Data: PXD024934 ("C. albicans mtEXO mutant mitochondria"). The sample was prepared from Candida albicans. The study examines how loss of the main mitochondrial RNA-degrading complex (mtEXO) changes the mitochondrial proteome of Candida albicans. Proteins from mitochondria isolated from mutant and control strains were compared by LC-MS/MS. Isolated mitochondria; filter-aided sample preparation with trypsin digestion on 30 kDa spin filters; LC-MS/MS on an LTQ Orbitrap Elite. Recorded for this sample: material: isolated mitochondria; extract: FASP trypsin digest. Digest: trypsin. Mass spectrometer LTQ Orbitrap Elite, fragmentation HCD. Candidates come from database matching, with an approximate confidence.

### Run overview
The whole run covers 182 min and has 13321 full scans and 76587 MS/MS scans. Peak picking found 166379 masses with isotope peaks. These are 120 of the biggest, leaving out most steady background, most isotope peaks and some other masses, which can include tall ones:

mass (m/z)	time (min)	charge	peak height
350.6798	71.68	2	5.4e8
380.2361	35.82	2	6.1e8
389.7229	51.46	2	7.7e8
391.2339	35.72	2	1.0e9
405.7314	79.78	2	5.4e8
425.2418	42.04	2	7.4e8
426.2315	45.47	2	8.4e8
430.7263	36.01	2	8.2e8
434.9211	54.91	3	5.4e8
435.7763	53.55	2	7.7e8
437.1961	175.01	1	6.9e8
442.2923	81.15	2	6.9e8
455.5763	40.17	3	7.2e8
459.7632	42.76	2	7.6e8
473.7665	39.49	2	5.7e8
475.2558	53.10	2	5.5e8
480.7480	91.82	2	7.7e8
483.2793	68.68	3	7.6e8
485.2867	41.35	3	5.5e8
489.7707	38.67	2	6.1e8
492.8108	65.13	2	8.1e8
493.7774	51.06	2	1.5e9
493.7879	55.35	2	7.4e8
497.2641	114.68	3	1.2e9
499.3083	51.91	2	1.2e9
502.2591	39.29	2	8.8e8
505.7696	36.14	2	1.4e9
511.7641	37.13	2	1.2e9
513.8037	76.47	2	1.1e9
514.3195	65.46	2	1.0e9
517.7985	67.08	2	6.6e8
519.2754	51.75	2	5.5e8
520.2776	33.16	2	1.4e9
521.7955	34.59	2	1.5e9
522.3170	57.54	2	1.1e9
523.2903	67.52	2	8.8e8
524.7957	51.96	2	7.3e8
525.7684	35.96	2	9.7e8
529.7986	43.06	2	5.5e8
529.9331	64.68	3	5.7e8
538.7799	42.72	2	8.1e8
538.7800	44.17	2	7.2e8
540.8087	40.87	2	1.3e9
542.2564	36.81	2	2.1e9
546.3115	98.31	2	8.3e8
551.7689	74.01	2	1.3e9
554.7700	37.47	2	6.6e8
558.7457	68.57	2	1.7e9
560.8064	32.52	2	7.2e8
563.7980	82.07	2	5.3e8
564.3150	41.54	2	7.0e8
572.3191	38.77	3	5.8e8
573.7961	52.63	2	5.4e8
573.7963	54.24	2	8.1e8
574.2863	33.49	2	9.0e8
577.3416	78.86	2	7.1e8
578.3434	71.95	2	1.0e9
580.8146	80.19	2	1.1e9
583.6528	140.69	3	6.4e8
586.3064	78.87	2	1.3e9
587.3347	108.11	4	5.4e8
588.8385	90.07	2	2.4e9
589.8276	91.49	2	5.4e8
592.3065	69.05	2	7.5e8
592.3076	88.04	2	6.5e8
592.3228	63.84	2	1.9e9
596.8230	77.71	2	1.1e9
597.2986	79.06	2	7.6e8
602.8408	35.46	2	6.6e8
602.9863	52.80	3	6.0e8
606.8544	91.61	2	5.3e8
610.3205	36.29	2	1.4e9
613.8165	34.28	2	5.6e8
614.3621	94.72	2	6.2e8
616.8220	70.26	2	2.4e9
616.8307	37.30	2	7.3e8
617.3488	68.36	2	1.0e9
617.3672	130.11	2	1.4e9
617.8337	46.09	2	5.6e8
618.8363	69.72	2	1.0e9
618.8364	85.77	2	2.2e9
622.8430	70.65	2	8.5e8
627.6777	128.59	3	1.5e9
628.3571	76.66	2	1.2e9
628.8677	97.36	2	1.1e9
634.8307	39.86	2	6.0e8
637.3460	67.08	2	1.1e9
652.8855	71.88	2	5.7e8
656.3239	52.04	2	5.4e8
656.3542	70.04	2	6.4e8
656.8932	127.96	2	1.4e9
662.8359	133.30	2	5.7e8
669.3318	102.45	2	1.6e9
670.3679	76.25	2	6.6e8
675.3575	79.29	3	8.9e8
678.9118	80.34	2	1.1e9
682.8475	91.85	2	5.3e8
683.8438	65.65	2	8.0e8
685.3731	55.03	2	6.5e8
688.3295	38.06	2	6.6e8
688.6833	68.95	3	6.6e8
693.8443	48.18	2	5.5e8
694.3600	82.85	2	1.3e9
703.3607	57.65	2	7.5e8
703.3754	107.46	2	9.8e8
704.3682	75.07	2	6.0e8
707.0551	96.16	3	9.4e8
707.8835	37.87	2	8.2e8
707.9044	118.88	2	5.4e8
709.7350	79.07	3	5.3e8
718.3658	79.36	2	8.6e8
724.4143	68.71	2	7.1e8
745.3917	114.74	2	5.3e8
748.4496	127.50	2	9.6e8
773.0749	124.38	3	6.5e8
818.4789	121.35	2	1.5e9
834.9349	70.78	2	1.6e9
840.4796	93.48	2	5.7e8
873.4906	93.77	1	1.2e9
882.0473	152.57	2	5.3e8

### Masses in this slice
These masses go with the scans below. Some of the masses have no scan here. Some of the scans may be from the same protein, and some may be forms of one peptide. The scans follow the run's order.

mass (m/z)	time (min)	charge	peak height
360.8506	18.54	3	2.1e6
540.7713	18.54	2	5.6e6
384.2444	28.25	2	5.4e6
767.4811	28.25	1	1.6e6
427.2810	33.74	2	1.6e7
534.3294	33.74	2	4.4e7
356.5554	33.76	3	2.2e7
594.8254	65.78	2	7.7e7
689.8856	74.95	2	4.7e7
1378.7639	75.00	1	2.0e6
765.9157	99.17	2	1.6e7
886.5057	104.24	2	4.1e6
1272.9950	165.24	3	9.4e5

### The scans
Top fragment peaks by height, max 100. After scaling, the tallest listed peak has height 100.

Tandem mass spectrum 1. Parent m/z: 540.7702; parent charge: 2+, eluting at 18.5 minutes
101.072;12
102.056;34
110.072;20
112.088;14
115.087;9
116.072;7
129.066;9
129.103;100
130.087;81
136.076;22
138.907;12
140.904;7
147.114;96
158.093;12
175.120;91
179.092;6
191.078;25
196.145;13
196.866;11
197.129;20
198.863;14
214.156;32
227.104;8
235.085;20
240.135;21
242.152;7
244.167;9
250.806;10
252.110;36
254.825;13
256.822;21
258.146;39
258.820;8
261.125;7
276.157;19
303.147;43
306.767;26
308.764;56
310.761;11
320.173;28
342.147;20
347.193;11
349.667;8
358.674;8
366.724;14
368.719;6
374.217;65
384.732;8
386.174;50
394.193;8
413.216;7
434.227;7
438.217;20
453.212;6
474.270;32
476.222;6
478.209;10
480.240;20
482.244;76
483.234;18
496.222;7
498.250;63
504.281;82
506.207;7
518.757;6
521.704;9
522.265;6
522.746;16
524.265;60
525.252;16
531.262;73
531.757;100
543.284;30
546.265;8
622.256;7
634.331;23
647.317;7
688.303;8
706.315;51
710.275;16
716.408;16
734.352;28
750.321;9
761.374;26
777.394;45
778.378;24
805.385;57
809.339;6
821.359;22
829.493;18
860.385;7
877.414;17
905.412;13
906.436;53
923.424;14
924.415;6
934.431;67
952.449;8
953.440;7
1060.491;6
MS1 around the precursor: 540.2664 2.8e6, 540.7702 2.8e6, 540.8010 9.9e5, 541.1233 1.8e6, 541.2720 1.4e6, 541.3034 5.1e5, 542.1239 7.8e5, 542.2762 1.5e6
Peptide candidates:
1. YRPETSAEK - 99%
From: Large ribosomal subunit protein eL8B (RPL8B, Q5ANA1) (or a close relative)
Peak identities: [(102.056, "immonium E"), (112.088, "immonium R-NH3"), (129.103, "y_1-H2O"), (130.087, "y_1-NH3"), (136.076, "immonium Y"), (147.114, "y_1"), (258.146, "y_2-H2O"), (276.157, "y_2"), (303.147, "b_2-NH3"), (320.173, "b_2"), (347.193, "y_3"), (358.674, "b_6-H2O^2+"), (394.193, "b_7-H2O^2+"), (434.227, "y_4"), (546.265, "b_4"), (647.317, "b_5"), (734.352, "b_6"), (761.374, "y_7"), (777.394, "a_7"), (805.385, "b_7"), (906.436, "a_8"), (934.431, "b_8")]

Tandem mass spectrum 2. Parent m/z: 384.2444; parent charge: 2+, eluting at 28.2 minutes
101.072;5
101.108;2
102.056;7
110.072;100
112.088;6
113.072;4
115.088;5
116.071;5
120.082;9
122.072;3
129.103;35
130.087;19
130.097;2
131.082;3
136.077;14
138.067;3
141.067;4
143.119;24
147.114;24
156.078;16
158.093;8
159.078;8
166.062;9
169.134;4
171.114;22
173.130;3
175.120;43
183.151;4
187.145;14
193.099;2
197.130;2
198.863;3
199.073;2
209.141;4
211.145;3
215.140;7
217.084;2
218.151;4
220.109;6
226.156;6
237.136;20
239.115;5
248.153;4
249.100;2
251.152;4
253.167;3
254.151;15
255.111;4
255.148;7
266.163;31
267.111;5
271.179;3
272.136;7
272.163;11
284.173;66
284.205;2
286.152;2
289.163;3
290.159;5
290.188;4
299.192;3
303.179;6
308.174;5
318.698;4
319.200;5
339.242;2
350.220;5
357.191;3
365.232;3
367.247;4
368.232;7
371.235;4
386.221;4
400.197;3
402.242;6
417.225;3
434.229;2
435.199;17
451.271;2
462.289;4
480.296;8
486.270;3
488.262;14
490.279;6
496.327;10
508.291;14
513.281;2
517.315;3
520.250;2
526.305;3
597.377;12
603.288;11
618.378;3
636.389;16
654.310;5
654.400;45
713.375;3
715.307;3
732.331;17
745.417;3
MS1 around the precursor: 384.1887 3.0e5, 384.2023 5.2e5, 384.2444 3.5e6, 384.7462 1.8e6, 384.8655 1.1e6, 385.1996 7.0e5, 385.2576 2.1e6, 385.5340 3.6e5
Peptide candidates:
1. LGTLVHK - 90%
From: Large ribosomal subunit protein eL8B (RPL8B, Q5ANA1) (or a close relative)
Peak identities: [(101.108, "immonium K"), (110.072, "immonium H"), (129.103, "y_1-H2O"), (130.087, "y_1-NH3"), (131.082, "internal GT-CO"), (141.067, "internal GT-H2O"), (143.119, "a_2"), (147.114, "y_1"), (159.078, "internal GT"), (171.114, "b_2"), (187.145, "internal TL-CO"), (197.130, "internal TL-H2O"), (209.141, "internal VH-CO"), (215.140, "internal TL"), (237.136, "internal VH"), (254.151, "b_3-H2O"), (266.163, "y_2-H2O"), (272.163, "b_3"), (284.173, "y_2"), (290.188, "y_5-H2O^2+"), (299.192, "y_5^2+"), (318.698, "y_6-H2O^2+"), (350.220, "internal LVH"), (365.232, "y_3-H2O"), (451.271, "internal TLVH"), (496.327, "y_4"), (597.377, "y_5"), (636.389, "y_6-H2O"), (654.400, "y_6")]

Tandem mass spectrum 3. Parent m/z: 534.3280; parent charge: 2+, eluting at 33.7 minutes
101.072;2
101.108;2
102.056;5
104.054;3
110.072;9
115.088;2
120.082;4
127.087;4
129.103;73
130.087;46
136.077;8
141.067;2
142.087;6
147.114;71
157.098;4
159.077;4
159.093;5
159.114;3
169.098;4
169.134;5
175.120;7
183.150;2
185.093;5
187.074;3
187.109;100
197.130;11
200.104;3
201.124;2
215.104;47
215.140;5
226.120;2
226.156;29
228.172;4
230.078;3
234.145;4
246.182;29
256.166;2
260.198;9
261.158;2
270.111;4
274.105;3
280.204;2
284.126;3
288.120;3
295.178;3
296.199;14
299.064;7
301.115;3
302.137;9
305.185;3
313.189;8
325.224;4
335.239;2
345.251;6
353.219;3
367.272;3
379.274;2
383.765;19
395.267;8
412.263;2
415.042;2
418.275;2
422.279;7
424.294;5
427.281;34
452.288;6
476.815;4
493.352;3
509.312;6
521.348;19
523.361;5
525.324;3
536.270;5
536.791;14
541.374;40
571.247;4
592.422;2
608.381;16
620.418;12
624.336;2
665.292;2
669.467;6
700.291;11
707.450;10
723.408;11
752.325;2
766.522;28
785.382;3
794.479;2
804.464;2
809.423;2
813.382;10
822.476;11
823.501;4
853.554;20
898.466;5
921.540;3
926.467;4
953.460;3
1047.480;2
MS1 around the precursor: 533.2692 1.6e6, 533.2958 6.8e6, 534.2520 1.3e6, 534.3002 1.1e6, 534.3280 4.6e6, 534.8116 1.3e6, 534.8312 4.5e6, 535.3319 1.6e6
Peptide candidates:
1. DVSPKPVVVK - 99%
From: Large ribosomal subunit protein eL8B (RPL8B, Q5ANA1) (or a close relative)
Peak identities: [(101.108, "immonium K"), (129.103, "y_1-H2O"), (130.087, "y_1-NH3"), (147.114, "y_1"), (157.098, "internal SP-CO"), (169.134, "internal PV-CO"), (185.093, "internal SP"), (187.109, "a_2"), (197.130, "internal PV"), (215.104, "b_2"), (226.156, "internal PK"), (228.172, "y_2-H2O"), (246.182, "y_2"), (284.126, "b_3-H2O"), (295.178, "internal SPK-H2O"), (296.199, "internal PVV"), (302.137, "b_3"), (313.189, "internal SPK"), (325.224, "internal KPV"), (335.239, "y_6^2+"), (345.251, "y_3"), (383.765, "y_7^2+"), (395.267, "internal PVVV"), (418.275, "y_8-H2O^2+"), (422.279, "internal PKPV"), (424.294, "internal KPVV"), (427.281, "y_8^2+"), (476.815, "y_9^2+"), (521.348, "internal PKPVV"), (525.324, "parent-H2O^2+"), (541.374, "y_5"), (620.418, "internal PKPVVV"), (624.336, "b_6"), (669.467, "y_6"), (723.408, "b_7"), (766.522, "y_7"), (794.479, "a_8"), (804.464, "b_8-H2O"), (822.476, "b_8"), (853.554, "y_8"), (921.540, "b_9")]

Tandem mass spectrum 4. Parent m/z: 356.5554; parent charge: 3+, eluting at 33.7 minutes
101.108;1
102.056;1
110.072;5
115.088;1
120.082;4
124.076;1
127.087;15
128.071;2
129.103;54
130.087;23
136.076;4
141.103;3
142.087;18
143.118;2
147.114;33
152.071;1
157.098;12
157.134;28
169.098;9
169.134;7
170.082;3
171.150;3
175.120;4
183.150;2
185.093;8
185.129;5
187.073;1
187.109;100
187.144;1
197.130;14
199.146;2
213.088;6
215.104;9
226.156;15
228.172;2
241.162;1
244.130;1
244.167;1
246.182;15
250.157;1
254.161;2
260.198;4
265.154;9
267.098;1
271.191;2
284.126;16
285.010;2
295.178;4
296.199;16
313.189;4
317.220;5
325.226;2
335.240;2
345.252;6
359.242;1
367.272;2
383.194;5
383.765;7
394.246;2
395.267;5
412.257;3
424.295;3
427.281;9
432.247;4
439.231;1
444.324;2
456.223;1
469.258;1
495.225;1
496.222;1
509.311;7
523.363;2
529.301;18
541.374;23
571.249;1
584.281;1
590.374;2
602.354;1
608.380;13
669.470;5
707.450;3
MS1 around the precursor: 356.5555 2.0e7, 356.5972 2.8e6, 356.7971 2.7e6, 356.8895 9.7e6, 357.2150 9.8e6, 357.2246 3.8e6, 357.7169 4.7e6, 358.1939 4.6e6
Same neutral mass as scan 3, in a different charge state and at about the same time. Recurring here: that scan's y_1, y_2, y_3, y_5, y_6, y_6^2+, y_7^2+ and y_8^2+.
Peptide candidates:
1. DVSPKPVVVK - 99%
From: Large ribosomal subunit protein eL8B (RPL8B, Q5ANA1) (or a close relative)
Peak identities: [(101.108, "immonium K"), (129.103, "y_1-H2O"), (130.087, "y_1-NH3"), (147.114, "y_1"), (157.098, "internal SP-CO"), (169.134, "internal PV-CO"), (171.150, "internal VV-CO"), (185.093, "internal SP"), (187.109, "a_2"), (197.130, "internal PV"), (199.146, "internal VV"), (215.104, "b_2"), (226.156, "internal PK"), (228.172, "y_2-H2O"), (246.182, "y_2"), (271.191, "y_5^2+"), (284.126, "b_3-H2O"), (295.178, "internal SPK-H2O"), (296.199, "internal PVV"), (313.189, "internal SPK"), (325.226, "internal KPV"), (335.240, "y_6^2+"), (345.252, "y_3"), (383.765, "y_7^2+"), (395.267, "internal PVVV"), (412.257, "internal VSPK"), (424.295, "internal KPVV"), (427.281, "y_8^2+"), (444.324, "y_4"), (541.374, "y_5"), (669.470, "y_6")]

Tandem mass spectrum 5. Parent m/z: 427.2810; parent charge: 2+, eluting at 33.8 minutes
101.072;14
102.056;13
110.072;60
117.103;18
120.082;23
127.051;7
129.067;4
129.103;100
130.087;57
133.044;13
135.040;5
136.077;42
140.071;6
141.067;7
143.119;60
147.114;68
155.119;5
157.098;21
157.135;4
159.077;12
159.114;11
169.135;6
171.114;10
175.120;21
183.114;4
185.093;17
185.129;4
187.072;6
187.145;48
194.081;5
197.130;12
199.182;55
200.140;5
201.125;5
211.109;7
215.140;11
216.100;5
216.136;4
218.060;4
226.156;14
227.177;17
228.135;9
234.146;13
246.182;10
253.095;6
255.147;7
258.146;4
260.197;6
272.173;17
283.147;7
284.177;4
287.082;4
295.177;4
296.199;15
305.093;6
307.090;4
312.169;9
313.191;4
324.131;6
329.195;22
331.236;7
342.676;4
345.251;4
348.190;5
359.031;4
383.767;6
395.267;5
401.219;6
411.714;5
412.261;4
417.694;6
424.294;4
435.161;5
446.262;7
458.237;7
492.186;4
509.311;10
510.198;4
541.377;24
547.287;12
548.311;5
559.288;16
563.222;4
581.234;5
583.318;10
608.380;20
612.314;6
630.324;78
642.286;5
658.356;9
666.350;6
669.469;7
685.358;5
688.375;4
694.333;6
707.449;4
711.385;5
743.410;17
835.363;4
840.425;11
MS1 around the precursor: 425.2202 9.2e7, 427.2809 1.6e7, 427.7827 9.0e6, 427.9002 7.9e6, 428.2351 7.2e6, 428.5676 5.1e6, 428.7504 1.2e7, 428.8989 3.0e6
Compared with scan 3, the neutral mass is about 214.09 Da lighter. The two peak together, so the shorter may have broken off the longer in the ion source. Recurring here: that scan's y_1, y_2, y_3, y_5, y_6 and y_7^2+. Shifted by that mass: that scan's b_7 to 509.311 (b_5 here), b_8 to 608.380 (b_6 here), b_9 to 707.449 (b_7 here).
Peptide candidates:
1. SPKPVVVK - 98%
From: Large ribosomal subunit protein eL8B (RPL8B, Q5ANA1) (or a close relative)
Peak identities: [(129.103, "y_1-H2O"), (130.087, "y_1-NH3"), (147.114, "y_1"), (157.098, "a_2"), (185.093, "b_2"), (246.182, "y_2"), (295.177, "b_3-H2O"), (313.191, "b_3"), (345.251, "y_3"), (383.767, "y_7^2+"), (509.311, "b_5"), (541.377, "y_5"), (608.380, "b_6"), (669.469, "y_6"), (707.449, "b_7")]

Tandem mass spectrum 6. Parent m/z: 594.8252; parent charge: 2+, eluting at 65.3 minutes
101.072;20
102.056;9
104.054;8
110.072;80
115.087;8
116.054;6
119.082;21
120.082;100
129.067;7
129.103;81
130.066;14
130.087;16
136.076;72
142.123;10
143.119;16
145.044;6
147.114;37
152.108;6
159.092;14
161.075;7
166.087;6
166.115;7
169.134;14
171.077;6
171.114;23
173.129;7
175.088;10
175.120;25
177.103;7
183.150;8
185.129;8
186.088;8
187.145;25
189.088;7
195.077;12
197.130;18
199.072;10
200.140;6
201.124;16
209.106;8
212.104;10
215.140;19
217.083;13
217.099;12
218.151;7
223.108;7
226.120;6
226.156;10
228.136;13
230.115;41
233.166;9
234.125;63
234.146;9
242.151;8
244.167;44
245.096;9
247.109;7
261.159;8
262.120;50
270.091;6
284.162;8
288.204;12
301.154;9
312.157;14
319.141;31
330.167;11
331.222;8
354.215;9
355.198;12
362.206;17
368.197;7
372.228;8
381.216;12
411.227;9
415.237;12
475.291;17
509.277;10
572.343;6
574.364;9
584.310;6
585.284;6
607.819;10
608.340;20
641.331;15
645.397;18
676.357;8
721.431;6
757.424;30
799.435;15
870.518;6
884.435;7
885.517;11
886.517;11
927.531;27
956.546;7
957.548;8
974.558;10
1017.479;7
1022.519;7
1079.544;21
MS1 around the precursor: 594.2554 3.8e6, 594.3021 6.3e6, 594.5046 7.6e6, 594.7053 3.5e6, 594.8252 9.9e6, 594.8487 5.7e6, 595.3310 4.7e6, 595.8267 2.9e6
Peptide candidates:
1. NFGIGQSIQPK - 99%
From: Large ribosomal subunit protein eL8B (RPL8B, Q5ANA1) (or a close relative)
Peak identities: [(101.072, "immonium Q"), (120.082, "immonium F"), (129.103, "y_1-H2O"), (130.087, "y_1-NH3"), (147.114, "y_1"), (226.156, "y_2-H2O"), (228.136, "internal GIG"), (234.125, "a_2"), (244.167, "y_2"), (245.096, "b_2-NH3"), (262.120, "b_2"), (319.141, "b_3"), (354.215, "y_3-H2O"), (355.198, "y_3-NH3"), (372.228, "y_3"), (572.343, "y_5"), (757.424, "y_7"), (927.531, "y_9")]

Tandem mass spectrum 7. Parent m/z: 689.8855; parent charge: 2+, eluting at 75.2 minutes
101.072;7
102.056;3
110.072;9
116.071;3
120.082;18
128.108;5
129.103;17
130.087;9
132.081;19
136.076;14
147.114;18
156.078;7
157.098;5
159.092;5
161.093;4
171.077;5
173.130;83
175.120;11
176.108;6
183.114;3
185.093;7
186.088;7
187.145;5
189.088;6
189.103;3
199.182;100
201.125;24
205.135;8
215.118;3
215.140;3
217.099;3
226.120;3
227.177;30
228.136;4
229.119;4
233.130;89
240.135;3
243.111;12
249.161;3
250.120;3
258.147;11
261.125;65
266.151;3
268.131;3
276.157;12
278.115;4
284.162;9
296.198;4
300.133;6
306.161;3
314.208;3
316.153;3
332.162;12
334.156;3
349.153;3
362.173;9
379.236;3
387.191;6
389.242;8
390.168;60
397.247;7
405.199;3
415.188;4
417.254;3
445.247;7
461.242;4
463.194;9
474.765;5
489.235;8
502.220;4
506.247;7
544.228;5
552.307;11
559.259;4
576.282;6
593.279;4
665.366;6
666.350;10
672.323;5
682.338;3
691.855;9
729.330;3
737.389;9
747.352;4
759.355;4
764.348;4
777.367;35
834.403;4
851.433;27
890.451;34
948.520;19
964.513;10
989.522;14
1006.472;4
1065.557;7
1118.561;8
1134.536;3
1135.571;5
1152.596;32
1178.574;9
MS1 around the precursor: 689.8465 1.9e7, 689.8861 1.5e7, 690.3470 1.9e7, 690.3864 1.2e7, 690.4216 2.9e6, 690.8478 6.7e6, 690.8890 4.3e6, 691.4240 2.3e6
Peptide candidates:
1. LISTINANYIEK - 99%
From: Large ribosomal subunit protein eL8B (RPL8B, Q5ANA1)
Peak identities: [(102.056, "immonium E"), (129.103, "y_1-H2O"), (130.087, "y_1-NH3"), (136.076, "immonium Y"), (147.114, "y_1"), (199.182, "a_2"), (227.177, "b_2"), (258.147, "y_2-H2O"), (276.157, "y_2"), (296.198, "b_3-H2O"), (300.133, "internal NAN"), (314.208, "b_3"), (349.153, "internal ANY"), (389.242, "y_3"), (397.247, "b_4-H2O"), (463.194, "internal NANY"), (552.307, "y_4"), (666.350, "y_5"), (737.389, "y_6"), (834.403, "y_7-NH3"), (851.433, "y_7"), (964.513, "y_8"), (1065.557, "y_9"), (1135.571, "y_10-NH3"), (1152.596, "y_10")]

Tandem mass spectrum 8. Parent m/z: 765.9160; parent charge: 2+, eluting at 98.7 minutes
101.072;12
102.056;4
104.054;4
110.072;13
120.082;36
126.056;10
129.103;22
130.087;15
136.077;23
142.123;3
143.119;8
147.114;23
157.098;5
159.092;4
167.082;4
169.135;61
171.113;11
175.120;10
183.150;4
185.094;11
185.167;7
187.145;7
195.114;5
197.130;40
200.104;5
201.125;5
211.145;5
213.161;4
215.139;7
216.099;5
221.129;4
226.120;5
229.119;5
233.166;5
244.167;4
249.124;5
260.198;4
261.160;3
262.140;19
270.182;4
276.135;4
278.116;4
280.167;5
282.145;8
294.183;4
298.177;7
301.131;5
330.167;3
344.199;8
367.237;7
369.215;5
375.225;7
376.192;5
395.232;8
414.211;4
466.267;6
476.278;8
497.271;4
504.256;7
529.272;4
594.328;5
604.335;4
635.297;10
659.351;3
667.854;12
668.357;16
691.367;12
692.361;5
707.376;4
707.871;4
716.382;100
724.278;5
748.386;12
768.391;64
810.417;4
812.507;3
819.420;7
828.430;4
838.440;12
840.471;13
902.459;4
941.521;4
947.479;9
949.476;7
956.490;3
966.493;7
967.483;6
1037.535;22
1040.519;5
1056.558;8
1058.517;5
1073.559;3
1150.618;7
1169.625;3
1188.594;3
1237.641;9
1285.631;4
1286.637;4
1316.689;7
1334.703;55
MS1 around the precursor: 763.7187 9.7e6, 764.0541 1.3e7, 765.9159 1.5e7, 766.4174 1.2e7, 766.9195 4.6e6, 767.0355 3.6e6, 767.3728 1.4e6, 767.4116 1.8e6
Peptide candidates:
1. VPPSIAQFSQTLDK - 99%
From: Large ribosomal subunit protein eL8B (RPL8B, Q5ANA1) (or a close relative)
Peak identities: [(101.072, "immonium Q"), (120.082, "immonium F"), (129.103, "y_1-H2O"), (130.087, "y_1-NH3"), (147.114, "y_1"), (157.098, "internal PS-CO"), (167.082, "internal PS-H2O"), (169.135, "a_2"), (185.094, "internal PS"), (187.145, "internal TL-CO"), (195.114, "internal PP"), (197.130, "b_2"), (200.104, "internal AQ"), (201.125, "internal SI"), (215.139, "internal TL"), (216.099, "internal SQ"), (229.119, "internal LD"), (262.140, "y_2"), (276.135, "internal QF"), (280.167, "internal PSI-H2O"), (282.145, "internal PPS"), (294.183, "b_3"), (298.177, "internal PSI"), (330.167, "internal TLD"), (369.215, "internal PSIA"), (375.225, "y_3"), (395.232, "internal PPSI"), (466.267, "internal PPSIA"), (476.278, "y_4"), (594.328, "internal PPSIAQ"), (604.335, "y_5"), (659.351, "y_12-NH3^2+"), (667.854, "y_12^2+"), (668.357, "y_12^2+ 13C"), (691.367, "y_6"), (707.376, "y_13-H2O^2+"), (707.871, "y_13-NH3^2+"), (716.382, "y_13^2+"), (838.440, "y_7"), (840.471, "b_8"), (949.476, "y_8-NH3"), (966.493, "y_8"), (1037.535, "y_9"), (1150.618, "y_10"), (1237.641, "y_11"), (1316.689, "y_12-H2O"), (1334.703, "y_12")]

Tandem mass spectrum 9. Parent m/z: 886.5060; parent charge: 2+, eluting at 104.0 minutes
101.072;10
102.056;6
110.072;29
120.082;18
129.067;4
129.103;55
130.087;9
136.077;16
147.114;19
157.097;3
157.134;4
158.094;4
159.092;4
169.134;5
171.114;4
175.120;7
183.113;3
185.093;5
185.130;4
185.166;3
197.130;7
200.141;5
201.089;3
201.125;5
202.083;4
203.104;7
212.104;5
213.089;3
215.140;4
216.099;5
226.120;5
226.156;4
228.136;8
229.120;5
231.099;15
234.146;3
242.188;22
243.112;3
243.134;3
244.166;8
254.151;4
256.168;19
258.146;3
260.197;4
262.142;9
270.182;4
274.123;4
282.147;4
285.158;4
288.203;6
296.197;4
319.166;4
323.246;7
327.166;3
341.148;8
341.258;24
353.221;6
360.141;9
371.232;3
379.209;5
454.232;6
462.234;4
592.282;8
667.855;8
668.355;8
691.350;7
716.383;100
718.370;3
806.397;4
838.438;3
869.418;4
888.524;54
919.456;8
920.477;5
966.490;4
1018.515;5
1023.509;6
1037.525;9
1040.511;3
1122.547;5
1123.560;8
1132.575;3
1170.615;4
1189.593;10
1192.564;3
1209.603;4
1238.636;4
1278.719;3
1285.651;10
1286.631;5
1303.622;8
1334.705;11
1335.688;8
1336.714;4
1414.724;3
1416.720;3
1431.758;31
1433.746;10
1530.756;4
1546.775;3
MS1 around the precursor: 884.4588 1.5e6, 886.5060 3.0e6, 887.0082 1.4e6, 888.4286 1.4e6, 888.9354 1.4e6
Relative to scan 8, the neutral mass is about 241.18 Da heavier. Shared peaks include scan 8's y_1, y_2, y_7, y_8, y_9, y_12, y_12^2+ and y_13^2+.
Peptide candidates:
1. LKVPPSIAQFSQTLDK - 99%
From: Large ribosomal subunit protein eL8B (RPL8B, Q5ANA1) (or a close relative)
Peak identities: [(101.072, "immonium Q"), (120.082, "immonium F"), (129.103, "y_1-H2O"), (130.087, "y_1-NH3"), (147.114, "y_1"), (242.188, "b_2"), (262.142, "y_2"), (282.147, "internal PPS"), (323.246, "b_3-H2O"), (341.258, "b_3"), (667.855, "y_12^2+"), (668.355, "y_12^2+ 13C"), (716.383, "y_13^2+"), (838.438, "y_7"), (966.490, "y_8"), (1037.525, "y_9"), (1278.719, "b_12-H2O"), (1334.705, "y_12"), (1414.724, "y_13-NH3"), (1431.758, "y_13")]

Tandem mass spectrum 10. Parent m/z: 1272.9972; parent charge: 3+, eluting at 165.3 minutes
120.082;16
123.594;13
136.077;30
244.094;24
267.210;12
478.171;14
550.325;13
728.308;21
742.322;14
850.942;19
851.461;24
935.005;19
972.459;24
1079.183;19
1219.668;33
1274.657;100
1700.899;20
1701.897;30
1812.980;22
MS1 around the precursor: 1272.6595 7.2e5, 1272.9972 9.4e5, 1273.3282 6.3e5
Peptide candidates: unassigned

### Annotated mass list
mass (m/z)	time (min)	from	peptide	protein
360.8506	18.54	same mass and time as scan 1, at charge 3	YRPETSAEK	RPL8B (or a close relative)
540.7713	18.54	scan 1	YRPETSAEK	RPL8B (or a close relative)
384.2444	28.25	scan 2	LGTLVHK	RPL8B (or a close relative)
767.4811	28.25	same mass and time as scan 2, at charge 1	LGTLVHK	RPL8B (or a close relative)
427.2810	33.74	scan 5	SPKPVVVK	RPL8B (or a close relative)
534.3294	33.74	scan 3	DVSPKPVVVK	RPL8B (or a close relative)
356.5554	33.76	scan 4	DVSPKPVVVK	RPL8B (or a close relative)
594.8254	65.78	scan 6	NFGIGQSIQPK	RPL8B (or a close relative)
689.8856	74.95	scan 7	LISTINANYIEK	RPL8B
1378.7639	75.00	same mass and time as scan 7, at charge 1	LISTINANYIEK	RPL8B
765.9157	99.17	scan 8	VPPSIAQFSQTLDK	RPL8B (or a close relative)
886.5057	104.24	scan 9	LKVPPSIAQFSQTLDK	RPL8B (or a close relative)
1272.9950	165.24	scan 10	unassigned	-

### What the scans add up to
- Scans 1, 2, 3, 4, 5, 6, 7, 8 and 9: 8 peptides of Large ribosomal subunit protein eL8B (RPL8B, Q5ANA1). These scans cover residues 34-44, 70-85, 98-106, 125-134, 187-193 and 215-226 of its 262 residues. 7 of the peptides could also come from a close relative.